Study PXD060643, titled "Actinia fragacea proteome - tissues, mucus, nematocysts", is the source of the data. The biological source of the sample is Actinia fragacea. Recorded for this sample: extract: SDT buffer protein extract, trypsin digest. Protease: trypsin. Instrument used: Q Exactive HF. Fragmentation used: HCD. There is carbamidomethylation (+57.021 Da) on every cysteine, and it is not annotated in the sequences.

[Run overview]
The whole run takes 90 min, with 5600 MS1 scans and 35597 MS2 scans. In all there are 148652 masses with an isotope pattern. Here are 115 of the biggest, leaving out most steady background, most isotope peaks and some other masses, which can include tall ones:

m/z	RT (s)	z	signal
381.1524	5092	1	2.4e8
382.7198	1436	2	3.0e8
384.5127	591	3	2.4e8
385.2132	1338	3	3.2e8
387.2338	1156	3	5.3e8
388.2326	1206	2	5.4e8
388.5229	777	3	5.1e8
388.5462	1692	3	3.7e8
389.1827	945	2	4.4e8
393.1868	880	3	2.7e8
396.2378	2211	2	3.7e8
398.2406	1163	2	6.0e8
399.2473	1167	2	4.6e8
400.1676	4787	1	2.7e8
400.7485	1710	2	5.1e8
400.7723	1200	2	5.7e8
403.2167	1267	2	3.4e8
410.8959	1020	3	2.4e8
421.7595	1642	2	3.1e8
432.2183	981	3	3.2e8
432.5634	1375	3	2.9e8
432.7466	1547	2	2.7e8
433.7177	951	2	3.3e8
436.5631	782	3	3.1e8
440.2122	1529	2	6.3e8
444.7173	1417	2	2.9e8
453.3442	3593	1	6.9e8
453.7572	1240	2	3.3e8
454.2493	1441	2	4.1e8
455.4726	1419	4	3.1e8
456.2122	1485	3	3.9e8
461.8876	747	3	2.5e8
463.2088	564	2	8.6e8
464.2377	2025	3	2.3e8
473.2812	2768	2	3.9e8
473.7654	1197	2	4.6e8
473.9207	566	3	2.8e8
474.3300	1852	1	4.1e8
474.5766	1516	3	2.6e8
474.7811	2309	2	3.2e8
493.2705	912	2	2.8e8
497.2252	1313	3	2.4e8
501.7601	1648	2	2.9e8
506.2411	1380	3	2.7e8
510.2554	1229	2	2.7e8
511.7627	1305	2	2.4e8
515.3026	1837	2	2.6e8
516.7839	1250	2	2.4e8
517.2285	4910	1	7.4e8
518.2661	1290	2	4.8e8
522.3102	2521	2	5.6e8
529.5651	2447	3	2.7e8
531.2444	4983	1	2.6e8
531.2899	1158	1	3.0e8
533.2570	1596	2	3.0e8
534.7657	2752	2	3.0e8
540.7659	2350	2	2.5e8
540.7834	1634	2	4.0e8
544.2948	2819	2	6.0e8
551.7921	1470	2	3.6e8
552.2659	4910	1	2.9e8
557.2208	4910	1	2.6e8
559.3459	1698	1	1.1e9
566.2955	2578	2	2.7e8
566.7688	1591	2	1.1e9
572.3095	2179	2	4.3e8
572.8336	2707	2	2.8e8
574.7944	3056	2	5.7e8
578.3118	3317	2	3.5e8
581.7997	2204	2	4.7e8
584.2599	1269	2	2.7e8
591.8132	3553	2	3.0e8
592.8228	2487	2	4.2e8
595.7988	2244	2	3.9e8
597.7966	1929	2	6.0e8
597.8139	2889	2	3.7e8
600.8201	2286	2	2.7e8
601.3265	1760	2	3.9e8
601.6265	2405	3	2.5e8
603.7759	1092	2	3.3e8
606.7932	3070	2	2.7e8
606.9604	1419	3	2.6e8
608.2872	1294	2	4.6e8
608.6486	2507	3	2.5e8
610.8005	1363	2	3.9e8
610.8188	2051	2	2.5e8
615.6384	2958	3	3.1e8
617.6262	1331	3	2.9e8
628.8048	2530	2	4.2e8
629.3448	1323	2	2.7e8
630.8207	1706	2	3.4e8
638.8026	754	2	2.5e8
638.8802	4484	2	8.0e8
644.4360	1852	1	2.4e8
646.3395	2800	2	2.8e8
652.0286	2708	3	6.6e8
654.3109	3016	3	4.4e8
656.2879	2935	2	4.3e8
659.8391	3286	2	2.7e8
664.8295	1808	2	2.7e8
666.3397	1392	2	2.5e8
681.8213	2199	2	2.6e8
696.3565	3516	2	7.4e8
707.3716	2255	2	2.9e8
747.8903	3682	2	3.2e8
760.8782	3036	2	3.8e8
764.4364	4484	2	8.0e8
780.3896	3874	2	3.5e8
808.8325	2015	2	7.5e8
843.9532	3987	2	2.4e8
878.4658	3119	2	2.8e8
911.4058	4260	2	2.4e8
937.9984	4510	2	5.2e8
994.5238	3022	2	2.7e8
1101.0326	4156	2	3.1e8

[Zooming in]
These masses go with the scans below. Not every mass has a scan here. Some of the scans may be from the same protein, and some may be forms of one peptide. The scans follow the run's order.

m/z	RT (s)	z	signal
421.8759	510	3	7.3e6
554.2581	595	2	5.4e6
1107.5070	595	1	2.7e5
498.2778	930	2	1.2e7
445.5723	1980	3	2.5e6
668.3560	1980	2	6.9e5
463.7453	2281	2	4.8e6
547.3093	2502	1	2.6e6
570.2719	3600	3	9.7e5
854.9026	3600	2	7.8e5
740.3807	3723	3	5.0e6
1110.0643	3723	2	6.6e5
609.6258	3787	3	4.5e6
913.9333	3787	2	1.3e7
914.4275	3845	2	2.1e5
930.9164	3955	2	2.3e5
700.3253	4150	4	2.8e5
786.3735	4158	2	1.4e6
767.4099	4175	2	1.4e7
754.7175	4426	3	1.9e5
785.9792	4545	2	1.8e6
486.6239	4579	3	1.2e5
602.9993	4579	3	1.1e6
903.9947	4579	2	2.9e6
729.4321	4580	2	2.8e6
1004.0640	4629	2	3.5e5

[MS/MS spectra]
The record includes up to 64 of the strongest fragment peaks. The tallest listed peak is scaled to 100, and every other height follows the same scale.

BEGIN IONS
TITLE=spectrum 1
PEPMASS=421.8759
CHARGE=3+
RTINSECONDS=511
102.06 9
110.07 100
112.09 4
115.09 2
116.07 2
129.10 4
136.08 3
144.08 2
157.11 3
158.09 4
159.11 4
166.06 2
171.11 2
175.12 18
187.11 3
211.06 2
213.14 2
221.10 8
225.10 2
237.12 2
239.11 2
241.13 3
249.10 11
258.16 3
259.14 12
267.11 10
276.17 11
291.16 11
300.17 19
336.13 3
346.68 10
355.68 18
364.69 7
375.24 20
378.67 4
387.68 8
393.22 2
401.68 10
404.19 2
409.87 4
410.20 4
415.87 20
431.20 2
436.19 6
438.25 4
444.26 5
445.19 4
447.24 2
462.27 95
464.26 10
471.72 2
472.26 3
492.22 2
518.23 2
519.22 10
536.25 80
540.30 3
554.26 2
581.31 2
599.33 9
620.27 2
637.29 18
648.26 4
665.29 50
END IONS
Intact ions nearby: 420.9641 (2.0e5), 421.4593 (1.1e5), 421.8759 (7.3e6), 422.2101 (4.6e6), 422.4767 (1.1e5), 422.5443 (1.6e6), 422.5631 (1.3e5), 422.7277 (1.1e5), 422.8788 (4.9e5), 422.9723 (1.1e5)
Hits:
1) RTYDEHSVTR, probability 0.99
Peak annotations: 175.12 y1 +R, 276.17 y2 +T, 375.24 y3 +V, 462.27 y4 +S, 599.33 y5 +H, 300.17 y5(2+), 364.69 y6(2+) +E, 554.26 y9(2+) +TYD, 258.16 b2 +RT, 536.25 b4 +YD, 665.29 b5 +E, 401.68 b6(2+) +H, 445.19 b7(2+) +S, 157.11 y1-H2O, 158.09 y1-NH3, 259.14 y2-NH3, 444.26 y4-H2O, 581.31 y5-H2O, 291.16 y5-H2O(2+), 355.68 y6-H2O(2+), 241.13 b2-NH3, 404.19 b3-NH3, 518.23 b4-H2O, 519.22 b4-NH3, 648.26 b5-NH3, 436.19 b7-H2O(2+), 393.22 a3, 637.29 a5, 415.87 p-H2O(3+), 159.11 int(SV-CO), 187.11 int(SV), 225.10 int(HS), 239.11 int(EH-CO), 249.10 int(EH-H2O), 267.11 int(EH), 102.06 immonium E, 110.07 immonium H, 112.09 immonium R-NH3, 136.08 immonium Y

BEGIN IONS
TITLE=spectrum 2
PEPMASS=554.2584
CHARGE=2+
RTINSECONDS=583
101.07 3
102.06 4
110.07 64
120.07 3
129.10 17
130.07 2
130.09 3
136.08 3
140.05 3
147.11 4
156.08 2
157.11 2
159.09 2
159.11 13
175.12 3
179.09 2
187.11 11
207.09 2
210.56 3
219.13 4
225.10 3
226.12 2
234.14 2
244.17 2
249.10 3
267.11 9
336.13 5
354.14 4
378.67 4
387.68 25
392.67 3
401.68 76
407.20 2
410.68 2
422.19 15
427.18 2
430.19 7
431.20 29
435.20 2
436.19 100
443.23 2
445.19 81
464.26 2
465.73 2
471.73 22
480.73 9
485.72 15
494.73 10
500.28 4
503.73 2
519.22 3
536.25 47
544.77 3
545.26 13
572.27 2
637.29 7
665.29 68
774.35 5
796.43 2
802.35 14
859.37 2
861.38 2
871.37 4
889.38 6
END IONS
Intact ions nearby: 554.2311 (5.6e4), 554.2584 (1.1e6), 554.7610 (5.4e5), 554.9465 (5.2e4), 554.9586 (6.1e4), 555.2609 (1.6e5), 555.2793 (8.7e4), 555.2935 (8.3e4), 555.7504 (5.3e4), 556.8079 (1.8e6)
Against scan 1, the neutral mass is about 156.10 Da lighter. The peaks in common include scan 1's b4, b5, b6(2+) and b7(2+). Moved by the same mass: scan 1's y2 to 120.07 (y1 here), y3 to 219.13 (y2 here), y5 to 443.23 (y4 here).
Hits:
1) RTYDEHSVT, probability 0.95
Peak annotations: 120.07 y1 +T, 219.13 y2 +V, 443.23 y4 +HS, 572.27 y5 +E, 536.25 b4, 665.29 b5 +E, 802.35 b6 +H, 401.68 b6(2+), 889.38 b7 +S, 445.19 b7(2+), 494.73 b8(2+) +V, 102.06 y1-H2O, 519.22 b4-NH3, 392.67 b6-H2O(2+), 871.37 b7-H2O, 436.19 b7-H2O(2+), 485.72 b8-H2O(2+), 637.29 a5, 774.35 a6, 861.38 a7, 545.26 p-H2O(2+), 159.11 int(SV-CO), 187.11 int(SV), 207.09 int(HS-H2O), 225.10 int(HS), 249.10 int(EH-H2O), 267.11 int(EH), 336.13 int(EHS-H2O), 354.14 int(EHS), 110.07 immonium H, 136.08 immonium Y

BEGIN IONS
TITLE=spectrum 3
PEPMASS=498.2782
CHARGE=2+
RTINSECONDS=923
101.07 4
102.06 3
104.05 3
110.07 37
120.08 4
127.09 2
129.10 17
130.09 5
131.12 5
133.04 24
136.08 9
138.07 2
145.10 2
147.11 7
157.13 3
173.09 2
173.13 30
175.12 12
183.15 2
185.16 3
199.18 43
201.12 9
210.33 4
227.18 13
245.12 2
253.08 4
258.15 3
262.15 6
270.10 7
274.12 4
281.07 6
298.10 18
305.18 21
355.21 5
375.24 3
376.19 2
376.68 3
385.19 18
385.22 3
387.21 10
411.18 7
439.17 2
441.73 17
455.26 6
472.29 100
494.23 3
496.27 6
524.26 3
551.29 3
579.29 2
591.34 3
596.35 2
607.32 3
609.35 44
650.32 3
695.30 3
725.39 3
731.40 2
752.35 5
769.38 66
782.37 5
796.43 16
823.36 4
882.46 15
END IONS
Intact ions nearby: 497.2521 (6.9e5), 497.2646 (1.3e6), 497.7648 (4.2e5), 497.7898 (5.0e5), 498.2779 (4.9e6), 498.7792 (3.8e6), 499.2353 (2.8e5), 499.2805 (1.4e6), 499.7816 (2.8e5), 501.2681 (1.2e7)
Hits:
1) ILCHPLSR, probability 0.80
2) ILCHPISR, probability 0.20
Mass alone cannot separate the I and L versions.
Peak annotations for the leading candidate: 175.12 y1 +R, 262.15 y2 +S, 375.24 y3 +L, 472.29 y4 +P, 609.35 y5 +H, 305.18 y5(2+), 769.38 y6 +C, 385.19 y6(2+), 882.46 y7 +L, 441.73 y7(2+), 227.18 b2 +IL, 387.21 b3 +C, 524.26 b4 +H, 245.12 y2-NH3, 455.26 y4-NH3, 591.34 y5-H2O, 752.35 y6-NH3, 376.19 y6-H2O(2+), 376.68 y6-NH3(2+), 199.18 a2, 496.27 a4, 173.13 int(LS-CO), 201.12 int(LS), 270.10 int(CH-CO), 274.12 int(LC), 298.10 int(CH), 411.18 int(LCH), 110.07 immonium H, 133.04 immonium C(cam)

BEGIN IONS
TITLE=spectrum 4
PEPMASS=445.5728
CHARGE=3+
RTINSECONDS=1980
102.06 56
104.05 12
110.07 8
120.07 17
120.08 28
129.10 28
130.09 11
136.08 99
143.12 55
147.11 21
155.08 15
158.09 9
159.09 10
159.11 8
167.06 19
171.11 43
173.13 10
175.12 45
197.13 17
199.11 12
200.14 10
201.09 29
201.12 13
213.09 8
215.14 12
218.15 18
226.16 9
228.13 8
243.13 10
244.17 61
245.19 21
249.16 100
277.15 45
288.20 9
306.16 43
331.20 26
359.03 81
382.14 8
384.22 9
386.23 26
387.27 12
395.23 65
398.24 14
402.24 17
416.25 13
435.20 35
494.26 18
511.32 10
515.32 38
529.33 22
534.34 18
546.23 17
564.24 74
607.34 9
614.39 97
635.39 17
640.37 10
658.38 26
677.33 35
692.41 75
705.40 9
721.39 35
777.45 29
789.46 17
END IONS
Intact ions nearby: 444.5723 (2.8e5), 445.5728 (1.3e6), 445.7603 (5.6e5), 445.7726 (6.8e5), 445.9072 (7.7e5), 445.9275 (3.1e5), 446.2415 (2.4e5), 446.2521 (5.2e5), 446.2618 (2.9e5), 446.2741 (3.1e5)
Hits:
1) KTVSLEIEEMR, probability 0.99
Peak annotations: 175.12 y1 +R, 306.16 y2 +M, 435.20 y3 +E, 564.24 y4 +E, 677.33 y5 +I, 416.25 b4, 529.33 b5 +L, 658.38 b6 +E, 158.09 y1-NH3, 546.23 y4-H2O, 398.24 b4-H2O, 511.32 b5-H2O, 640.37 b6-H2O, 102.06 immonium E, 104.05 immonium M
Probable second peptide in the scan: TPGTFLVR [z=2] - 199.11 b2, 387.27 y3, 534.34 y4, 692.41 y6, 789.46 y7

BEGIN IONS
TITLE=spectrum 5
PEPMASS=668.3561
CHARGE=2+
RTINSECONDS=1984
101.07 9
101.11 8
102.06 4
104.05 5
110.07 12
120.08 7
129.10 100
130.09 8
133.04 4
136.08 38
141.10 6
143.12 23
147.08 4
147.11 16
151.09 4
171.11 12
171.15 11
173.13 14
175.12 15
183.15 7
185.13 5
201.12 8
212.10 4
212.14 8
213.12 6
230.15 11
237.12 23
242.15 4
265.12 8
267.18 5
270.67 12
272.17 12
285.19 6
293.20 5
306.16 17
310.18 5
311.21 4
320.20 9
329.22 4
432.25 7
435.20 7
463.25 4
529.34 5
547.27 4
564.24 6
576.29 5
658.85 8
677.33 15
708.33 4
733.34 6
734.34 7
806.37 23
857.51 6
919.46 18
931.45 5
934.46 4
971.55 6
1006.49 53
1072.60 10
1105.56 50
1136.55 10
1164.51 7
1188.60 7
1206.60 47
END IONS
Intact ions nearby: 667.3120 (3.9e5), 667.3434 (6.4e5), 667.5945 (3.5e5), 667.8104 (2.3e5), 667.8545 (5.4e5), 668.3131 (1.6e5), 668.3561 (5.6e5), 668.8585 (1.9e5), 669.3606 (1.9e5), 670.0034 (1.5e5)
Hits:
1) KTVSLEIEEMR via the M+1 peak, probability 0.99
Peak annotations: 175.12 y1 +R, 306.16 y2 +M, 435.20 y3 +E, 564.24 y4 +E, 677.33 y5 +I, 806.37 y6 +E, 919.46 y7 +L, 1006.49 y8 +S, 1105.56 y9 +V, 1206.60 y10 +T, 230.15 b2 +KT, 329.22 b3 +V, 529.34 b5 +SL, 1188.60 y10-H2O, 212.14 b2-H2O, 213.12 b2-NH3, 311.21 b3-H2O, 101.11 a1, 658.85 p-H2O(2+), 102.06 immonium E, 104.05 immonium M

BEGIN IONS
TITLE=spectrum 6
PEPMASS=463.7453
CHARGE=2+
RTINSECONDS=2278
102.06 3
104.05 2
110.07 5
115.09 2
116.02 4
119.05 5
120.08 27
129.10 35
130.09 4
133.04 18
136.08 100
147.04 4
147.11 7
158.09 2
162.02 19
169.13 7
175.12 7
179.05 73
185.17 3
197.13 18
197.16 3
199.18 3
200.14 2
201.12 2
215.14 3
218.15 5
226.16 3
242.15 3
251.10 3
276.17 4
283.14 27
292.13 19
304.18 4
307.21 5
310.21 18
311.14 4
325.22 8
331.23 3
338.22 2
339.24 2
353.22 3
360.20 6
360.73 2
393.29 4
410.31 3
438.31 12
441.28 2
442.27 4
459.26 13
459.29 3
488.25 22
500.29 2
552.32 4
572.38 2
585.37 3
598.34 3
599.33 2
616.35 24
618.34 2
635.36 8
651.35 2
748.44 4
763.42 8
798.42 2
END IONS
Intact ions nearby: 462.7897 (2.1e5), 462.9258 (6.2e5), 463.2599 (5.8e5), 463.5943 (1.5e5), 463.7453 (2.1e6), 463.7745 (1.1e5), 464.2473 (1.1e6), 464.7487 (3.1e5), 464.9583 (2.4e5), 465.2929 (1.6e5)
Hits:
1) YFKPVLC, probability 0.98
Peak annotations: 179.05 y1 +C, 292.13 y2 +L, 488.25 y4 +PV, 616.35 y5 +K, 763.42 y6 +F, 311.14 b2 +YF, 635.36 b5 +KPV, 748.44 b6 +L, 283.14 a2, 169.13 int(PV-CO), 197.13 int(PV), 226.16 int(KP), 276.17 int(FK), 310.21 int(PVL), 325.22 int(KPV), 438.31 int(KPVL), 120.08 immonium F, 133.04 immonium C(cam), 136.08 immonium Y

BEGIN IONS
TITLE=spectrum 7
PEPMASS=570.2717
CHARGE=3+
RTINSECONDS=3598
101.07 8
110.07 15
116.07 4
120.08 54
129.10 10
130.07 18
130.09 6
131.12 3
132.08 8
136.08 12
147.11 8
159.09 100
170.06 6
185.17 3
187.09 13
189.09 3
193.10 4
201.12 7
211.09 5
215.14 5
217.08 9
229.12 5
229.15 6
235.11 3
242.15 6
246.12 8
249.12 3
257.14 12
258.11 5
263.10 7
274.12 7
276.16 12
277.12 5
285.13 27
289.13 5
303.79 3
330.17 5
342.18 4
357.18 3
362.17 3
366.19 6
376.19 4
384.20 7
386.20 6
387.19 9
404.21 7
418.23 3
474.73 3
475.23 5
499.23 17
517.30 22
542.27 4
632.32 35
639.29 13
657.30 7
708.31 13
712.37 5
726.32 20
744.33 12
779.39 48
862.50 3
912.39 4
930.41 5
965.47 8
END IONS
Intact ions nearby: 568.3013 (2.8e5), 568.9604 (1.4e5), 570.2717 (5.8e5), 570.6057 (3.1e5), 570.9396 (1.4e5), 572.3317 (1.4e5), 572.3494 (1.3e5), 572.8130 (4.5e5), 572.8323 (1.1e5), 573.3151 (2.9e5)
Hits:
1) HFVDASSWFDLQEK, probability 0.99
Peak annotations: 147.11 y1 +K, 276.16 y2 +E, 404.21 y3 +Q, 517.30 y4 +L, 632.32 y5 +D, 779.39 y6 +F, 965.47 y7 +W, 285.13 b2 +HF, 384.20 b3 +V, 499.23 b4 +D, 657.30 b6 +AS, 744.33 b7 +S, 930.41 b8 +W, 129.10 y1-H2O, 130.09 y1-NH3, 386.20 y3-H2O, 387.19 y3-NH3, 474.73 y7-NH3(2+), 366.19 b3-H2O, 639.29 b6-H2O, 726.32 b7-H2O, 912.39 b8-H2O, 257.14 a2, 201.12 int(DL-CO), 229.12 int(DL), 235.11 int(FD-CO), 242.15 int(LQ), 246.12 int(SW-CO), 258.11 int(QE), 263.10 int(FD), 274.12 int(SW), 357.18 int(DLQ), 362.17 int(FVD), 376.19 int(FDL), 101.07 immonium Q, 110.07 immonium H, 120.08 immonium F, 159.09 immonium W

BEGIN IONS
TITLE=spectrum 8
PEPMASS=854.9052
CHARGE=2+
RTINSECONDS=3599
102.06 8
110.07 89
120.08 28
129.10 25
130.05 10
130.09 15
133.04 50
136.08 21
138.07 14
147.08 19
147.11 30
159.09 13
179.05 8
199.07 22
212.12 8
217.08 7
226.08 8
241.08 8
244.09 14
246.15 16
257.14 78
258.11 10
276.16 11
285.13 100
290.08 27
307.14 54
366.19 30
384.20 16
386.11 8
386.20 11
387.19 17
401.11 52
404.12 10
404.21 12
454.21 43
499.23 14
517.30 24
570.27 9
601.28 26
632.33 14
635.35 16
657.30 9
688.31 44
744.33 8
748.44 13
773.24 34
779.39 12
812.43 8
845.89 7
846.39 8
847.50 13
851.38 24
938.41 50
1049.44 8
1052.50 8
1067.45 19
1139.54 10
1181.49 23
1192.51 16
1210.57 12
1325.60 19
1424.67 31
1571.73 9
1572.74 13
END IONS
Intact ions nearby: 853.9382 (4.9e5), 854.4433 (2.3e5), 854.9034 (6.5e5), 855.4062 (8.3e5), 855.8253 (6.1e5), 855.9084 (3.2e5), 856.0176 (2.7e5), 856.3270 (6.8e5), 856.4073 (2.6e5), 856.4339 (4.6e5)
The same neutral mass as scan 7, at another charge and at about the same time. Shared peaks include that scan's b6, b7, y1, y2, y3, y4, y5 and y6.
Hits:
1) HFVDASSWFDLQEK, probability 0.99
Peak annotations: 147.11 y1 +K, 276.16 y2 +E, 404.21 y3 +Q, 517.30 y4 +L, 632.33 y5 +D, 779.39 y6 +F, 1052.50 y8 +SW, 1139.54 y9 +S, 1210.57 y10 +A, 1325.60 y11 +D, 1424.67 y12 +V, 1571.73 y13 +F, 285.13 b2 +HF, 384.20 b3 +V, 499.23 b4 +D, 570.27 b5 +A, 657.30 b6 +S, 744.33 b7 +S, 1192.51 b10 +WFD, 129.10 y1-H2O, 130.09 y1-NH3, 386.20 y3-H2O, 387.19 y3-NH3, 366.19 b3-H2O, 257.14 a2, 845.89 p-H2O(2+), 846.39 p-NH3(2+), 258.11 int(QE), 102.06 immonium E, 110.07 immonium H, 120.08 immonium F, 159.09 immonium W, 1572.74 y13 13C

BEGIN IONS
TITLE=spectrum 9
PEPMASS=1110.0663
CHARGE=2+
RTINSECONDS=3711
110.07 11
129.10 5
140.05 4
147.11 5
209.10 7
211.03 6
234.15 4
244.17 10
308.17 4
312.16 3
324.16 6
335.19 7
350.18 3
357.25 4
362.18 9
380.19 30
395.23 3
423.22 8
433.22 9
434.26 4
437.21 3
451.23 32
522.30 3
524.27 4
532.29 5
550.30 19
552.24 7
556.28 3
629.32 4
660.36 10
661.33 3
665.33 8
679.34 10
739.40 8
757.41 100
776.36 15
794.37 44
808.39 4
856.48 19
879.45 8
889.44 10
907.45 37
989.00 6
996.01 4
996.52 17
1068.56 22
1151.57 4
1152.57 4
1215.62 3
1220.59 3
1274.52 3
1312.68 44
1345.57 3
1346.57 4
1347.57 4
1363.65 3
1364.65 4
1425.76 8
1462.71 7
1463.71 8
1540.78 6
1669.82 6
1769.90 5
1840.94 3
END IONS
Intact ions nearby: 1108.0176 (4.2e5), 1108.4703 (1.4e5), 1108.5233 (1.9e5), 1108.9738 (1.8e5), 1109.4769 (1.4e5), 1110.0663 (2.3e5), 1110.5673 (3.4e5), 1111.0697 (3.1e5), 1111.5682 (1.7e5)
Hits:
1) ELHAVEDIPFPDVPPEVTSK, probability 0.99
Peak annotations: 147.11 y1 +K, 234.15 y2 +S, 335.19 y3 +T, 434.26 y4 +V, 660.36 y6 +PE, 757.41 y7 +P, 856.48 y8 +V, 1068.56 y10 +PD, 1215.62 y11 +F, 1312.68 y12 +P, 1425.76 y13 +I, 1540.78 y14 +D, 1669.82 y15 +E, 989.00 y18(2+) +HAV, 380.19 b3 +ELH, 451.23 b4 +A, 550.30 b5 +V, 679.34 b6 +E, 794.37 b7 +D, 907.45 b8 +I, 1151.57 b10 +PF, 1363.65 b12 +PD, 1462.71 b13 +V, 129.10 y1-H2O, 739.40 y7-H2O, 362.18 b3-H2O, 433.22 b4-H2O, 532.29 b5-H2O, 661.33 b6-H2O, 776.36 b7-H2O, 889.44 b8-H2O, 522.30 a5, 879.45 a8, 209.10 int(HA), 308.17 int(HAV), 312.16 int(PDV), 324.16 int(PPE), 423.22 int(VPPE), 437.21 int(HAVE), 524.27 int(PPEVT), 556.28 int(PFPDV), 110.07 immonium H, 1152.57 b10 13C, 1364.65 b12 13C, 1463.71 b13 13C

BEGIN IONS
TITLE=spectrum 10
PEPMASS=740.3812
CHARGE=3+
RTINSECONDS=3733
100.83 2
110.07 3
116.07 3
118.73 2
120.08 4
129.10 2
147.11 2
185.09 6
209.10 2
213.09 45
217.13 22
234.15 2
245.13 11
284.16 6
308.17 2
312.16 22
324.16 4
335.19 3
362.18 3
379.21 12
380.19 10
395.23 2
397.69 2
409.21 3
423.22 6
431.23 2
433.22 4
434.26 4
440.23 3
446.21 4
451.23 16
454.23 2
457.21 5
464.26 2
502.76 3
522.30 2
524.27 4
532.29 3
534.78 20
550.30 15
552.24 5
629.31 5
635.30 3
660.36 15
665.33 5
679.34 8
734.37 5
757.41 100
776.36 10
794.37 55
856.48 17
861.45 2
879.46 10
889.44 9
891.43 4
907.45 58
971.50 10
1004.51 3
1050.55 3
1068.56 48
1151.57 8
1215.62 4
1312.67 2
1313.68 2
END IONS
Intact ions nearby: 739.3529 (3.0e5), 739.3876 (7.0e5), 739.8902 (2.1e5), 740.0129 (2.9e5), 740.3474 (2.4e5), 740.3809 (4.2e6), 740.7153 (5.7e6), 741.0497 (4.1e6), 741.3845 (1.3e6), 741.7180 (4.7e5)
Same neutral mass as scan 9, in a different charge state and at about the same time. Shared peaks include scan 9's y3, y4, y6, y7, y8, y10, y11 and y12.
Hits:
1) ELHAVEDIPFPDVPPEVTSK, probability 0.99
Peak annotations: 147.11 y1 +K, 234.15 y2 +S, 335.19 y3 +T, 434.26 y4 +V, 660.36 y6 +PE, 757.41 y7 +P, 379.21 y7(2+), 856.48 y8 +V, 971.50 y9 +D, 1068.56 y10 +P, 534.78 y10(2+), 1215.62 y11 +F, 1312.67 y12 +P, 380.19 b3 +ELH, 451.23 b4 +A, 550.30 b5 +V, 679.34 b6 +E, 794.37 b7 +D, 397.69 b7(2+), 907.45 b8 +I, 454.23 b8(2+), 1004.51 b9 +P, 502.76 b9(2+), 1151.57 b10 +F, 129.10 y1-H2O, 1050.55 y10-H2O, 362.18 b3-H2O, 433.22 b4-H2O, 532.29 b5-H2O, 776.36 b7-H2O, 889.44 b8-H2O, 522.30 a5, 879.46 a8, 734.37 p-H2O(3+), 185.09 int(PD-CO), 209.10 int(HA), 213.09 int(PD), 217.13 int(PF-CO), 245.13 int(PF), 308.17 int(HAV), 312.16 int(PDV), 324.16 int(PPE), 409.21 int(PDVP), 423.22 int(VPPE), 457.21 int(PFPD), 524.27 int(PPEVT), 635.30 int(PDVPPE), 110.07 immonium H, 120.08 immonium F, 1313.68 y12 13C

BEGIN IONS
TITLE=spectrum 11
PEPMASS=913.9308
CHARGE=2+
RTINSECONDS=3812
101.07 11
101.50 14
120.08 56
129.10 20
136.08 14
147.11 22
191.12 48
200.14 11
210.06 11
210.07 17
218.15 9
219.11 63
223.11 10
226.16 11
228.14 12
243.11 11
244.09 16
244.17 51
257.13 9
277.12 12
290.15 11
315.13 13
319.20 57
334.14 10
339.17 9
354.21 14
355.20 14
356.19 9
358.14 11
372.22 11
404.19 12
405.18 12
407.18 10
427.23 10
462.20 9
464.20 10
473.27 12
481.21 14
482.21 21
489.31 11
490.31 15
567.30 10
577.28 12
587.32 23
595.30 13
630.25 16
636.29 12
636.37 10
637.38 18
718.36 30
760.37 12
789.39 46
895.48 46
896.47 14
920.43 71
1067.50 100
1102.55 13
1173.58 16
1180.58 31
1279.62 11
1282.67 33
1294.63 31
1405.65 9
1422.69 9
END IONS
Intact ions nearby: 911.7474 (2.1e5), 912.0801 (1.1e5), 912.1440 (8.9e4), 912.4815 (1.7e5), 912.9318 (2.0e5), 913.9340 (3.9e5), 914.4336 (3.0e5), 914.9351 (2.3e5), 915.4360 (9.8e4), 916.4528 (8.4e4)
Hits:
1) AFADQNLFMAMNTQPK, probability 0.99
Peak annotations: 147.11 y1 +K, 244.17 y2 +P, 372.22 y3 +Q, 473.27 y4 +T, 587.32 y5 +N, 718.36 y6 +M, 789.39 y7 +A, 920.43 y8 +M, 1067.50 y9 +F, 1180.58 y10 +L, 1294.63 y11 +N, 1422.69 y12 +Q, 219.11 b2 +AF, 290.15 b3 +A, 405.18 b4 +D, 760.37 b7 +QNL, 129.10 y1-H2O, 226.16 y2-H2O, 354.21 y3-H2O, 355.20 y3-NH3, 1405.65 y12-NH3, 630.25 b6-NH3, 191.12 a2, 200.14 int(NL-CO), 228.14 int(NL), 243.11 int(QN), 244.09 int(DQ), 315.13 int(ADQ), 334.14 int(FAD), 356.19 int(QNL), 358.14 int(DQN), 462.20 int(FADQ), 101.07 immonium Q, 120.08 immonium F

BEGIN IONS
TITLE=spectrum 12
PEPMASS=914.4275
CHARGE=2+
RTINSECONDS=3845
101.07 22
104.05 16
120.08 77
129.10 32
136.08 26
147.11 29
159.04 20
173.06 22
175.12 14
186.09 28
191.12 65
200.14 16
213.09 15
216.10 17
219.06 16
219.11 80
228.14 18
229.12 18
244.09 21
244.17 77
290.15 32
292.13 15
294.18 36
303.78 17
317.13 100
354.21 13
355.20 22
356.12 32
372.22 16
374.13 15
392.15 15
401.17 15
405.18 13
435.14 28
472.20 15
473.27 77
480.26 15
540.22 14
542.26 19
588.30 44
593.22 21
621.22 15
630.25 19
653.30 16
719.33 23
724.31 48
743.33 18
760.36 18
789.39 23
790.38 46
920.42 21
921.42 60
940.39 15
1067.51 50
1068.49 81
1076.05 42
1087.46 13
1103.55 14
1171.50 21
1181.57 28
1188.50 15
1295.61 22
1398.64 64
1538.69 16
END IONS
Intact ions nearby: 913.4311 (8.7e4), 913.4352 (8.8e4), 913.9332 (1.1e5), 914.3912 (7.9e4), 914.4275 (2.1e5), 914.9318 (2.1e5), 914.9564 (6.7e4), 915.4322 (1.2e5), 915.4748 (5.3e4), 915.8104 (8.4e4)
Compared with scan 11, this peptide measures about 0.99 Da heavier. The peaks in common include scan 11's b2, b3, b4, b7, y1, y2, y3 and y4. Moved by the same mass: scan 11's y5 to 588.30, y6 to 719.33, y7 to 790.38, y8 to 921.42, y9 to 1068.49.
Hits:
1) AFADQNLFMAMN(+0.98)TQPK, probability 0.99
Peak annotations: 147.11 y1 +K, 244.17 y2 +P, 372.22 y3 +Q, 473.27 y4 +T, 588.30 y5 +N(+0.98), 719.33 y6 +M, 790.38 y7 +A, 921.42 y8 +M, 1068.49 y9 +F, 1181.57 y10 +L, 1295.61 y11 +N, 1538.69 y13 +DQ, 219.11 b2 +AF, 290.15 b3 +A, 405.18 b4 +D, 760.36 b7 +QNL, 129.10 y1-H2O, 354.21 y3-H2O, 355.20 y3-NH3, 630.25 b6-NH3, 743.33 b7-NH3, 191.12 a2, 200.14 int(NL-CO), 216.10 int(DQ-CO), 228.14 int(NL), 244.09 int(DQ), 101.07 immonium Q, 104.05 immonium M, 120.08 immonium F

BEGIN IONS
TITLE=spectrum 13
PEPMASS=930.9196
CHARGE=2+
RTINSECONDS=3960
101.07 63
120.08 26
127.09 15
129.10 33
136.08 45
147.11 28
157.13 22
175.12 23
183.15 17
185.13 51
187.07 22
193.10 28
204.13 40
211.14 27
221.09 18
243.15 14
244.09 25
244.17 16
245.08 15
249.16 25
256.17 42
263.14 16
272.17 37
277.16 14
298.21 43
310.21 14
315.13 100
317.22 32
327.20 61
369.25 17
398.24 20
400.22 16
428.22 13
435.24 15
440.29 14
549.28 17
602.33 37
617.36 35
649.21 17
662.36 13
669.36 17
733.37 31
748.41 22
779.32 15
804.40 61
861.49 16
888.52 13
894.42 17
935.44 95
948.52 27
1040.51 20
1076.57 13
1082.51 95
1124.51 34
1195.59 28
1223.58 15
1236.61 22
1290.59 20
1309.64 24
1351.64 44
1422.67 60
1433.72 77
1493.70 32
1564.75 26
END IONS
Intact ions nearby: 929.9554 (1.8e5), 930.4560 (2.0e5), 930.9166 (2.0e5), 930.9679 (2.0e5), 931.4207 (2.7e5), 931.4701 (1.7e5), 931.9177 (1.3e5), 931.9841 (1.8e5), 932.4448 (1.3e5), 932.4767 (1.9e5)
Hits:
1) GYSDENLFMAMTTQPR, probability 0.99
Peak annotations: 175.12 y1 +R, 272.17 y2 +P, 602.33 y5 +TTQ, 733.37 y6 +M, 804.40 y7 +A, 935.44 y8 +M, 1082.51 y9 +F, 1195.59 y10 +L, 1309.64 y11 +N, 221.09 b2 +GY, 779.32 b7, 649.21 b6-NH3, 193.10 a2, 428.22 int(TTQP), 101.07 immonium Q, 120.08 immonium F, 136.08 immonium Y

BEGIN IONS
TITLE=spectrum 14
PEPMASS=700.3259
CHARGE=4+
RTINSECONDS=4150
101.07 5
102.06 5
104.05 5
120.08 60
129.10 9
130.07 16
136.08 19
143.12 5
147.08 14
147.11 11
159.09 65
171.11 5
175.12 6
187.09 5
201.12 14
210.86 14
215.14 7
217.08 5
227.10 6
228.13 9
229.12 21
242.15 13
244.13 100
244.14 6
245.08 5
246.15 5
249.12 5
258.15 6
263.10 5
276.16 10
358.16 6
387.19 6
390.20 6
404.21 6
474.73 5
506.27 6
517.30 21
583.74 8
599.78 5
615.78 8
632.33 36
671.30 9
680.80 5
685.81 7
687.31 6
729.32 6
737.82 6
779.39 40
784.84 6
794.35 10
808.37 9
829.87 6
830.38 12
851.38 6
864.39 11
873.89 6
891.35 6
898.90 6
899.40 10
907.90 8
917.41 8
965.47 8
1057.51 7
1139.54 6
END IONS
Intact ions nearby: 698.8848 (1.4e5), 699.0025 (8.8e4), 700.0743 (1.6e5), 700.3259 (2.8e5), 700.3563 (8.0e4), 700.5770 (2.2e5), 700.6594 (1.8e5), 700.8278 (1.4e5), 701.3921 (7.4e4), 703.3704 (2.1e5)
Hits:
1) IDEPFESDRHFVDASSWFDLQEK via the M+1 peak, probability 0.99
Peak annotations: 147.11 y1 +K, 276.16 y2 +E, 404.21 y3 +Q, 517.30 y4 +L, 632.33 y5 +D, 779.39 y6 +F, 390.20 y6(2+), 965.47 y7 +W, 1139.54 y9 +SS, 229.12 b2 +ID, 358.16 b3 +E, 687.31 b11(2+), 794.35 b13(2+) +VD, 829.87 b14(2+) +A, 129.10 y1-H2O, 258.15 y2-H2O, 130.07 y2-NH3(2+), 387.19 y3-NH3, 474.73 y7-NH3(2+), 864.39 b15-H2O(2+), 907.90 b16-H2O(2+), 201.12 a2, 217.08 int(ES), 227.10 int(EP), 242.15 int(LQ), 245.08 int(DE), 263.10 int(FD), 101.07 immonium Q, 102.06 immonium E, 120.08 immonium F, 159.09 immonium W, 830.38 b14(2+) 13C

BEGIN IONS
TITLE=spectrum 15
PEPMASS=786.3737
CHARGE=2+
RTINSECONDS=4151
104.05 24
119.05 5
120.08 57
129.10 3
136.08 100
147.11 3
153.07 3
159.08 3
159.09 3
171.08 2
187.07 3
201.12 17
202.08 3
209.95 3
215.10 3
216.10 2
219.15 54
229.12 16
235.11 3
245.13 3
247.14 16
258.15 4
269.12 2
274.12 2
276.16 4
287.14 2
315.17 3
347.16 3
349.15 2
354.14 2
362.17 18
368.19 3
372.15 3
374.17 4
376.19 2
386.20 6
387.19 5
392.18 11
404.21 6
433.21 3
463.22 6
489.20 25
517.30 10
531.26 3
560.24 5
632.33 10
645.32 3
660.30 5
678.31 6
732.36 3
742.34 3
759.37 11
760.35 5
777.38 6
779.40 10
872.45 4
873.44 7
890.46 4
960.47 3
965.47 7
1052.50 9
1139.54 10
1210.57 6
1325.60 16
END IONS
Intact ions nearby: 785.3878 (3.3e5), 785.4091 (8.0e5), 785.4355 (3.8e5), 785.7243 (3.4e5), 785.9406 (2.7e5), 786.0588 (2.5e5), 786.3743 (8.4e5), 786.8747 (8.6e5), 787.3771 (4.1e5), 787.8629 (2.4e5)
Relative to scan 7, this peptide measures about 137.06 Da lighter. The peaks in common include that scan's y1, y2, y3, y4, y5, y6 and y7. Shifted by that mass: that scan's b3 to 247.14 (b2 here), b4 to 362.17 (b3 here).
Hits:
1) FVDASSWFDLQEK, probability 0.99
Peak annotations: 147.11 y1 +K, 276.16 y2 +E, 404.21 y3 +Q, 517.30 y4 +L, 632.33 y5 +D, 779.40 y6 +F, 965.47 y7 +W, 1052.50 y8 +S, 1139.54 y9 +S, 1210.57 y10 +A, 1325.60 y11 +D, 247.14 b2 +FV, 362.17 b3 +D, 433.21 b4 +A, 129.10 y1-H2O, 258.15 y2-H2O, 386.20 y3-H2O, 387.19 y3-NH3, 219.15 a2, 159.08 int(AS), 187.07 int(DA), 201.12 int(DL-CO), 215.10 int(VD), 229.12 int(DL), 274.12 int(SW), 376.19 int(FDL), 120.08 immonium F, 159.09 immonium W

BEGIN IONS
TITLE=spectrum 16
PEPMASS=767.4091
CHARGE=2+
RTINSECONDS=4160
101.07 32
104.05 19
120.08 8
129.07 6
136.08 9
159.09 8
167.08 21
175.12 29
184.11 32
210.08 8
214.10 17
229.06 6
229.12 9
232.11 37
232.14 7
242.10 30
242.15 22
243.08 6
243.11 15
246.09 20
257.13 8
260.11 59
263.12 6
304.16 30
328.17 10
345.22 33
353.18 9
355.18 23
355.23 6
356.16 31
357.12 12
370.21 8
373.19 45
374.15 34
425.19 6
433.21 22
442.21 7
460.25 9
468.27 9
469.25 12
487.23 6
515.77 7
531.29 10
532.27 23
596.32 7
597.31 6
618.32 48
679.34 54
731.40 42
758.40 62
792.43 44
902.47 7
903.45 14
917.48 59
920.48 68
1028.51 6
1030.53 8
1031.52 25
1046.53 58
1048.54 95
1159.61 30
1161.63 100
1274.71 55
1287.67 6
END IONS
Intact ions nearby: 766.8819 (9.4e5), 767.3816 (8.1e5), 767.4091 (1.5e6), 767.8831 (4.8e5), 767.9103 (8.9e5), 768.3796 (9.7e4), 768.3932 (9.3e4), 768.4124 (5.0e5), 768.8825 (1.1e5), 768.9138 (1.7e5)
Hits:
1) QMILQQLFVEER, probability 0.99
Peak annotations: 175.12 y1 +R, 304.16 y2 +E, 433.21 y3 +E, 532.27 y4 +V, 679.34 y5 +F, 792.43 y6 +L, 920.48 y7 +Q, 1048.54 y8 +Q, 1161.63 y9 +L, 1274.71 y10 +I, 260.11 b2 +QM, 373.19 b3 +I, 902.47 y7-H2O, 903.45 y7-NH3, 1030.53 y8-H2O, 1031.52 y8-NH3, 515.77 y8-H2O(2+), 242.10 b2-H2O, 243.08 b2-NH3, 355.18 b3-H2O, 356.16 b3-NH3, 468.27 b4-H2O, 469.25 b4-NH3, 596.32 b5-H2O, 597.31 b5-NH3, 101.07 a1, 232.11 a2, 758.40 p-H2O(2+), 229.12 int(VE), 242.15 int(LQ), 257.13 int(QQ), 355.23 int(ILQ), 370.21 int(LQQ), 104.05 immonium M, 120.08 immonium F

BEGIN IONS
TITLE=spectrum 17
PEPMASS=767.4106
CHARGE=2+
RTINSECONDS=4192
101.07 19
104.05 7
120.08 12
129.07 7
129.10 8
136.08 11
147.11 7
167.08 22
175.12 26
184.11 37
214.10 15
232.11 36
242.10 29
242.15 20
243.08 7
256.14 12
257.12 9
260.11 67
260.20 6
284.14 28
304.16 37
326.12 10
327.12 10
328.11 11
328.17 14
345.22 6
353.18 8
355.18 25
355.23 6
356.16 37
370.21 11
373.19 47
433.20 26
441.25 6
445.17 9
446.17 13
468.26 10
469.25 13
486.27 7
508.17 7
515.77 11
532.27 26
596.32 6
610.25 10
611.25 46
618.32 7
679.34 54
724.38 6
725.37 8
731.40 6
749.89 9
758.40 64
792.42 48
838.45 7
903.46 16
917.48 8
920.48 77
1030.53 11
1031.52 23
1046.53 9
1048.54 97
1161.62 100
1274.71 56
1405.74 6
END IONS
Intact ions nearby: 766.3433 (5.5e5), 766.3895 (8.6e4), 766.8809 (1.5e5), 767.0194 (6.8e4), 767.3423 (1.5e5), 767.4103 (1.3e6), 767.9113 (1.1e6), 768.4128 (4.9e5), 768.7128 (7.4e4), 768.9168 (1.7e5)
The same precursor as scan 16. Recurring here: that scan's y3, y4, y5, y6, y7, y8, y9 and y10.
Hits:
1) QMILQQLFVEER, probability 0.99
Peak annotations: 175.12 y1 +R, 304.16 y2 +E, 433.20 y3 +E, 532.27 y4 +V, 679.34 y5 +F, 792.42 y6 +L, 920.48 y7 +Q, 1048.54 y8 +Q, 1161.62 y9 +L, 1274.71 y10 +I, 1405.74 y11 +M, 260.11 b2 +QM, 373.19 b3 +I, 486.27 b4 +L, 903.46 y7-NH3, 1030.53 y8-H2O, 1031.52 y8-NH3, 515.77 y8-H2O(2+), 242.10 b2-H2O, 243.08 b2-NH3, 355.18 b3-H2O, 356.16 b3-NH3, 468.26 b4-H2O, 469.25 b4-NH3, 596.32 b5-H2O, 724.38 b6-H2O, 725.37 b6-NH3, 838.45 b7-NH3, 101.07 a1, 232.11 a2, 758.40 p-H2O(2+), 242.15 int(LQ), 257.12 int(QQ), 355.23 int(ILQ), 370.21 int(LQQ), 104.05 immonium M, 120.08 immonium F

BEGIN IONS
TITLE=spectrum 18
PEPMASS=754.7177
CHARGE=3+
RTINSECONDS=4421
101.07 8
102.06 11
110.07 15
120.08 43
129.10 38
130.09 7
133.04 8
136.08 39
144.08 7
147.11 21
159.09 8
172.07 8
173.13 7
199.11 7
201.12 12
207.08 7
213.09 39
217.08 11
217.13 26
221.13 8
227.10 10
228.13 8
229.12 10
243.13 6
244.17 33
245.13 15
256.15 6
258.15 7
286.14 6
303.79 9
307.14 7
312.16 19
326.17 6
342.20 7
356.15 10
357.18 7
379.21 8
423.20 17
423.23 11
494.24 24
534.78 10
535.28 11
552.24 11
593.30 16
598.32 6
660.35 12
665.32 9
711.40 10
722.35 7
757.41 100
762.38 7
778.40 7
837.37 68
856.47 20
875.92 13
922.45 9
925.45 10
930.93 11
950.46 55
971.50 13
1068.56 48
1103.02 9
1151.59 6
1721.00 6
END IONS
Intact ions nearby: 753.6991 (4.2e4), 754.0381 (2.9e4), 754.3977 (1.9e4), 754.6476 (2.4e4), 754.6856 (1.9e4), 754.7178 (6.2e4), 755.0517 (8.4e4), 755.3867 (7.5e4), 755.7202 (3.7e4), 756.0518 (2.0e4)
Compared with scan 10, the neutral mass is about 43.01 Da heavier. Recurring here: that scan's y1, y6, y7, y7(2+), y8, y9, y10 and y10(2+). Shifted by that mass: scan 10's b3 to 423.20, b4 to 494.24, b5 to 593.30, b6 to 722.35, b7 to 837.37.
Hits:
1) (+43.01)-ELHAVEDIPFPDVPPEVTSK, probability 0.85
2) anything else, probability 0.15
Peak annotations: 147.11 y1 +K, 660.35 y6, 757.41 y7 +P, 379.21 y7(2+), 856.47 y8 +V, 971.50 y9 +D, 1068.56 y10 +P, 534.78 y10(2+), 286.14 b2 +(+43.01)-EL, 423.20 b3 +H, 494.24 b4 +A, 593.30 b5 +V, 722.35 b6 +E, 837.37 b7 +D, 950.46 b8 +I, 129.10 y1-H2O, 130.09 y1-NH3, 159.09 y3-H2O(2+), 762.38 y14-NH3(2+), 258.15 a2, 173.13 int(VT-CO), 199.11 int(PE-CO), 201.12 int(VT), 213.09 int(PD), 217.13 int(PF-CO), 227.10 int(PE), 229.12 int(VE), 245.13 int(PF), 312.16 int(PDV), 326.17 int(DIP), 423.23 int(VPPE), 102.06 immonium E, 110.07 immonium H, 120.08 immonium F, 535.28 y10(2+) 13C

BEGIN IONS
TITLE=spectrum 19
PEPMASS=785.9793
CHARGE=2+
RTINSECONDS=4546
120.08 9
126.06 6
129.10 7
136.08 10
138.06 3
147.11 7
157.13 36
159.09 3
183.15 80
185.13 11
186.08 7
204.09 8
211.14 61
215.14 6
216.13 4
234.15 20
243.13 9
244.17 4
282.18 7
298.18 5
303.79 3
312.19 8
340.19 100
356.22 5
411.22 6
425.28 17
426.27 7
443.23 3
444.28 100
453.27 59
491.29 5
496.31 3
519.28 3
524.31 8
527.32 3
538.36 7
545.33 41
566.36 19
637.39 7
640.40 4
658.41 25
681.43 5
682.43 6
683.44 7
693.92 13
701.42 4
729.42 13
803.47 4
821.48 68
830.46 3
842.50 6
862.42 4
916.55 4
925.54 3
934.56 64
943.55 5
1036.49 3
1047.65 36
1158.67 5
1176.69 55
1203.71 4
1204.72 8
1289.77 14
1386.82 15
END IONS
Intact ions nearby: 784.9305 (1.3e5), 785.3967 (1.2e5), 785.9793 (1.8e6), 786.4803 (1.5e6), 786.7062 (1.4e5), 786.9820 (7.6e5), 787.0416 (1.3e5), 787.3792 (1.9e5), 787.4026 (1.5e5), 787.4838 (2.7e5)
Hits:
1) AIPLEIIYLTPLSK, probability 0.99
Peak annotations: 147.11 y1 +K, 234.15 y2 +S, 444.28 y4 +PL, 545.33 y5 +T, 658.41 y6 +L, 821.48 y7 +Y, 934.56 y8 +I, 1047.65 y9 +I, 1176.69 y10 +E, 1289.77 y11 +L, 1386.82 y12 +P, 693.92 y12(2+), 185.13 b2 +AI, 282.18 b3 +P, 524.31 b5 +LE, 637.39 b6 +I, 129.10 y1-H2O, 216.13 y2-H2O, 426.27 y4-H2O, 527.32 y5-H2O, 640.40 y6-H2O, 803.47 y7-H2O, 916.55 y8-H2O, 1158.67 y10-H2O, 157.13 a2, 496.31 a5, 183.15 int(IP-CO), 211.14 int(IP), 215.14 int(LT), 243.13 int(LE), 298.18 int(PLS), 312.19 int(LTP), 340.19 int(PLE), 356.22 int(LEI), 425.28 int(LTPL), 453.27 int(IPLE), 491.29 int(IYLT), 519.28 int(EIIY), 566.36 int(PLEII), 729.42 int(PLEIIY), 136.08 immonium Y

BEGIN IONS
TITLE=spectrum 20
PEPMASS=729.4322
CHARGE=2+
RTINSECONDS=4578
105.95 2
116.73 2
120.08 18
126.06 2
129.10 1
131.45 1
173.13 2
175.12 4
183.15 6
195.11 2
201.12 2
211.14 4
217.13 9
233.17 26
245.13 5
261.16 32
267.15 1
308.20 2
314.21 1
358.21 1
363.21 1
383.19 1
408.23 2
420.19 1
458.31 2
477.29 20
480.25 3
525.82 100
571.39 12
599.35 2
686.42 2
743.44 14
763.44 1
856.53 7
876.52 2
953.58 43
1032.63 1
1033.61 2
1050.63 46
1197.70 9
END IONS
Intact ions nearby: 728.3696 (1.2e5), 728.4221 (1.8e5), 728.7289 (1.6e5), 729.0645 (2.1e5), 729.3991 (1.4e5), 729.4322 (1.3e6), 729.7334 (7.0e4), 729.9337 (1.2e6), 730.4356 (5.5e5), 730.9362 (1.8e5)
Hits:
1) IFFPPIGDLGILR, probability 0.99
Peak annotations: 175.12 y1 +R, 458.31 y4 +GIL, 571.39 y5 +L, 686.42 y6 +D, 743.44 y7 +G, 856.53 y8 +I, 953.58 y9 +P, 477.29 y9(2+), 1050.63 y10 +P, 525.82 y10(2+), 1197.70 y11 +F, 599.35 y11(2+), 261.16 b2 +IF, 408.23 b3 +F, 1033.61 y10-NH3, 233.17 a2, 183.15 int(PI-CO), 195.11 int(PP), 211.14 int(PI), 217.13 int(FP-CO), 245.13 int(FP), 308.20 int(PPI), 383.19 int(PIGD), 480.25 int(PPIGD), 120.08 immonium F

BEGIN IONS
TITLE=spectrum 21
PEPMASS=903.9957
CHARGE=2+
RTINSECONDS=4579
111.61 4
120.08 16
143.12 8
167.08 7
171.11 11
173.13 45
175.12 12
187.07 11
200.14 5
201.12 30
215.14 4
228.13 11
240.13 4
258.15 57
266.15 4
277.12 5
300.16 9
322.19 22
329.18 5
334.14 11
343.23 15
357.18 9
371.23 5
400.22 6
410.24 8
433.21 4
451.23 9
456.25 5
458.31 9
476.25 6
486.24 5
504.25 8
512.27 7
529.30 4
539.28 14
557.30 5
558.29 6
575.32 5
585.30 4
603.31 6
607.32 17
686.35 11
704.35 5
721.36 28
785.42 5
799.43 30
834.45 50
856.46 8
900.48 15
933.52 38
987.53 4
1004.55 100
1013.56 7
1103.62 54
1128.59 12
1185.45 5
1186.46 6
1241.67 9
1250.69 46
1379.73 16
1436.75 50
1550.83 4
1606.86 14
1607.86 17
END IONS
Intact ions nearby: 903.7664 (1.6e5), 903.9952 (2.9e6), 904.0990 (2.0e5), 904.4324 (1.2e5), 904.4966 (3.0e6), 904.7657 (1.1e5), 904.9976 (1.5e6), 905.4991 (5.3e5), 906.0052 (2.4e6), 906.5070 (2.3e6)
Hits:
1) TVGLGEFVAVLNGVEFR, probability 0.99
Peak annotations: 175.12 y1 +R, 322.19 y2 +F, 451.23 y3 +E, 607.32 y5 +GV, 721.36 y6 +N, 834.45 y7 +L, 933.52 y8 +V, 1004.55 y9 +A, 1103.62 y10 +V, 1250.69 y11 +F, 1379.73 y12 +E, 1436.75 y13 +G, 1606.86 y15 +GL, 201.12 b2 +TV, 258.15 b3 +G, 371.23 b4 +L, 557.30 b6 +GE, 987.53 y9-NH3, 240.13 b3-H2O, 410.24 b5-H2O, 539.28 b6-H2O, 686.35 b7-H2O, 785.42 b8-H2O, 856.46 b9-H2O, 173.13 a2, 343.23 a4, 529.30 a6, 143.12 int(GL-CO), 171.11 int(GL), 187.07 int(GE), 277.12 int(EF), 300.16 int(LGE), 334.14 int(GEF), 357.18 int(GLGE), 433.21 int(GEFV), 120.08 immonium F, 1607.86 y15 13C
Probable second peptide in the scan: QVFEDGSCFDPSVLDITPEDLLGR [z=3] - 228.13 b2, 458.31 y4, 504.25 b4, 799.43 y7, 900.48 y8, 1013.56 y9, 1128.59 y10, 1185.45 b10, 1241.67 y11

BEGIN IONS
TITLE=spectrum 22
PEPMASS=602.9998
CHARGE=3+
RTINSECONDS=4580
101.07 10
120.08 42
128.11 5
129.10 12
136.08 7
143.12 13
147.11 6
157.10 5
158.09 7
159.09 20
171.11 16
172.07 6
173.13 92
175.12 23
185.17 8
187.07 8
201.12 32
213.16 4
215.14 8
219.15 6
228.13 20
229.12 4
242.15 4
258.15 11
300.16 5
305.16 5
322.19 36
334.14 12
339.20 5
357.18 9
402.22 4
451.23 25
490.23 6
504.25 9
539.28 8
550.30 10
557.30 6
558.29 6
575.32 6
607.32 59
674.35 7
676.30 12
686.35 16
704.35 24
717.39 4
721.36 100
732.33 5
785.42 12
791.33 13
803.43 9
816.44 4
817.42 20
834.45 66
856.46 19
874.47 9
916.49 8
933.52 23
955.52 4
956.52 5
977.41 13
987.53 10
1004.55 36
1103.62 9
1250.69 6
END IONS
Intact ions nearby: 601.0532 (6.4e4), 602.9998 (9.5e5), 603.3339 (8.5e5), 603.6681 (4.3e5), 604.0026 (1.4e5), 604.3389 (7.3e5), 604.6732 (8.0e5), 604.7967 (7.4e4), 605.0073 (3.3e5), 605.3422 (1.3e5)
The same neutral mass as scan 21, in a different charge state and at about the same time. Recurring here: that scan's y3, y5, y6, y7, y8, y9, y10 and y11.
Hits:
1) TVGLGEFVAVLNGVEFR, probability 0.99
Peak annotations: 175.12 y1 +R, 322.19 y2 +F, 451.23 y3 +E, 550.30 y4 +V, 607.32 y5 +G, 721.36 y6 +N, 834.45 y7 +L, 933.52 y8 +V, 1004.55 y9 +A, 1103.62 y10 +V, 1250.69 y11 +F, 201.12 b2 +TV, 258.15 b3 +G, 557.30 b6 +LGE, 803.43 b8 +FV, 874.47 b9 +A, 158.09 y1-NH3, 305.16 y2-NH3, 816.44 y7-H2O, 817.42 y7-NH3, 916.49 y8-NH3, 987.53 y9-NH3, 539.28 b6-H2O, 686.35 b7-H2O, 785.42 b8-H2O, 856.46 b9-H2O, 955.52 b10-H2O, 173.13 a2, 129.10 int(VG-CO), 143.12 int(GL-CO), 157.10 int(VG), 171.11 int(GL), 172.07 int(NG), 185.17 int(VL-CO), 187.07 int(GE), 213.16 int(VL), 228.13 int(LN), 229.12 int(VE), 300.16 int(LGE), 334.14 int(GEF), 357.18 int(GLGE), 120.08 immonium F, 956.52 b10-H2O 13C

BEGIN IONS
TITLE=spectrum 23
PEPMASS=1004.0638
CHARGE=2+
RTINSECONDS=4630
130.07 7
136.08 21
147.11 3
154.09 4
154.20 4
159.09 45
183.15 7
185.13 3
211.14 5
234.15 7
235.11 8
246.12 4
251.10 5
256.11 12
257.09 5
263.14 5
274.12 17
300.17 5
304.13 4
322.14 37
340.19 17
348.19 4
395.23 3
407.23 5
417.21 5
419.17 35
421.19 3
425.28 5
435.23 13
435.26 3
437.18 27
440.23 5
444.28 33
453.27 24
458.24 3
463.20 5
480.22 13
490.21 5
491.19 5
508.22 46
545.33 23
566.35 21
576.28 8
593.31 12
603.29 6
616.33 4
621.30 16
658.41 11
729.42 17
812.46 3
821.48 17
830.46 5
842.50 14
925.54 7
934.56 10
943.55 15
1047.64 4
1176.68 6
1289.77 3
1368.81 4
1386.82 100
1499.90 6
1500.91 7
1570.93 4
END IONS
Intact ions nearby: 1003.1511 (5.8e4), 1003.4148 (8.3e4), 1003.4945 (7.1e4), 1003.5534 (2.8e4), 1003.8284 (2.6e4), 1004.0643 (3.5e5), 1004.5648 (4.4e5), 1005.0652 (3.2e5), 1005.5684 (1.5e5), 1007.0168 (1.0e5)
Against scan 19, the neutral mass is about 436.17 Da heavier. Recurring here: scan 19's y5, y6, y7, y8, y9, y10, y11 and y12. Moved by the same mass: scan 19's b2 to 621.30 (b5 here).
Hits:
1) WSYAIPLEIIYLTPLSK, probability 0.99
Peak annotations: 147.11 y1 +K, 234.15 y2 +S, 444.28 y4 +PL, 545.33 y5 +T, 658.41 y6 +L, 821.48 y7 +Y, 934.56 y8 +I, 1047.64 y9 +I, 1176.68 y10 +E, 1289.77 y11 +L, 1386.82 y12 +P, 1499.90 y13 +I, 1570.93 y14 +A, 274.12 b2 +WS, 437.18 b3 +Y, 508.22 b4 +A, 621.30 b5 +I, 1368.81 y12-H2O, 256.11 b2-H2O, 419.17 b3-H2O, 490.21 b4-H2O, 603.29 b5-H2O, 246.12 a2, 480.22 a4, 593.31 a5, 183.15 int(IP-CO), 185.13 int(AI), 211.14 int(IP), 235.11 int(YA), 251.10 int(SY), 304.13 int(SYA-H2O), 322.14 int(SYA), 340.19 int(PLE), 348.19 int(YAI), 425.28 int(LTPL), 435.23 int(SYAI), 453.27 int(IPLE), 566.35 int(PLEII), 729.42 int(PLEIIY), 136.08 immonium Y, 159.09 immonium W, 1500.91 y13 13C

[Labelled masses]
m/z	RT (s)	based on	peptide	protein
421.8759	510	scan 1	RTYDEHSVTR	Uncharacterized protein LOC116306312 (A0A6P8J3P4)
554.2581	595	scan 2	RTYDEHSVT	Uncharacterized protein LOC116306312 (A0A6P8J3P4)
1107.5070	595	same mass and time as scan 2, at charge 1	RTYDEHSVT	Uncharacterized protein LOC116306312 (A0A6P8J3P4)
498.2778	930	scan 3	ILCHPLSR (I or L uncertain)	Uncharacterized protein LOC116306312 (A0A6P8J3P4)
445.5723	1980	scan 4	KTVSLEIEEMR	Uncharacterized protein LOC116306312 (A0A6P8J3P4)
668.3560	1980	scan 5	KTVSLEIEEMR via the M+1 peak	Uncharacterized protein LOC116306312 (A0A6P8J3P4)
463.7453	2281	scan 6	YFKPVLC	Uncharacterized protein LOC116306312 (A0A6P8J3P4)
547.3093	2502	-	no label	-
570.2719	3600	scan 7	HFVDASSWFDLQEK	Uncharacterized protein LOC116306312 (A0A6P8J3P4)
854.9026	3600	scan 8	HFVDASSWFDLQEK	Uncharacterized protein LOC116306312 (A0A6P8J3P4)
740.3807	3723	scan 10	ELHAVEDIPFPDVPPEVTSK	Uncharacterized protein LOC116306312 (A0A6P8J3P4)
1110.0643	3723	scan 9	ELHAVEDIPFPDVPPEVTSK	Uncharacterized protein LOC116306312 (A0A6P8J3P4)
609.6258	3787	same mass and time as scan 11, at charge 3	AFADQNLFMAMNTQPK	Uncharacterized protein LOC116306312 (A0A6P8J3P4)
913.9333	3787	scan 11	AFADQNLFMAMNTQPK	Uncharacterized protein LOC116306312 (A0A6P8J3P4)
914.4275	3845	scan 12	AFADQNLFMAMN(+0.98)TQPK	Uncharacterized protein LOC116306312 (A0A6P8J3P4)
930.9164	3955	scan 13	GYSDENLFMAMTTQPR	a variant or close relative of Uncharacterized protein LOC116306312 (A0A6P8J3P4)
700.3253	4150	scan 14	IDEPFESDRHFVDASSWFDLQEK via the M+1 peak	Uncharacterized protein LOC116306312 (A0A6P8J3P4)
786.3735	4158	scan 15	FVDASSWFDLQEK	Uncharacterized protein LOC116306312 (A0A6P8J3P4)
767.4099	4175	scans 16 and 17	QMILQQLFVEER	Uncharacterized protein LOC116306312 (A0A6P8J3P4)
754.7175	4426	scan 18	(+43.01)-ELHAVEDIPFPDVPPEVTSK	Uncharacterized protein LOC116306312 (A0A6P8J3P4)
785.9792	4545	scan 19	AIPLEIIYLTPLSK	Uncharacterized protein LOC116306312 (A0A6P8J3P4)
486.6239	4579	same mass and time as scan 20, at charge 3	IFFPPIGDLGILR	Uncharacterized protein LOC116306312 (A0A6P8J3P4)
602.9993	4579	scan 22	TVGLGEFVAVLNGVEFR	Uncharacterized protein LOC116306312 (A0A6P8J3P4)
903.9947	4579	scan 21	TVGLGEFVAVLNGVEFR	Uncharacterized protein LOC116306312 (A0A6P8J3P4)
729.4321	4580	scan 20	IFFPPIGDLGILR	Uncharacterized protein LOC116306312 (A0A6P8J3P4)
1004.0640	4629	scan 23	WSYAIPLEIIYLTPLSK	Uncharacterized protein LOC116306312 (A0A6P8J3P4)

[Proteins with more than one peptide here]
- Scans 1, 2, 3, 4, 5, 6, 7, 8, 9, 10, 11, 12, 13, 14, 15, 16, 17, 18, 19, 20, 21, 22 and 23: 16 peptides of Uncharacterized protein LOC116306312 (LOC116306312, A0A6P8J3P4, Actinia tenebrosa) or of its close relatives.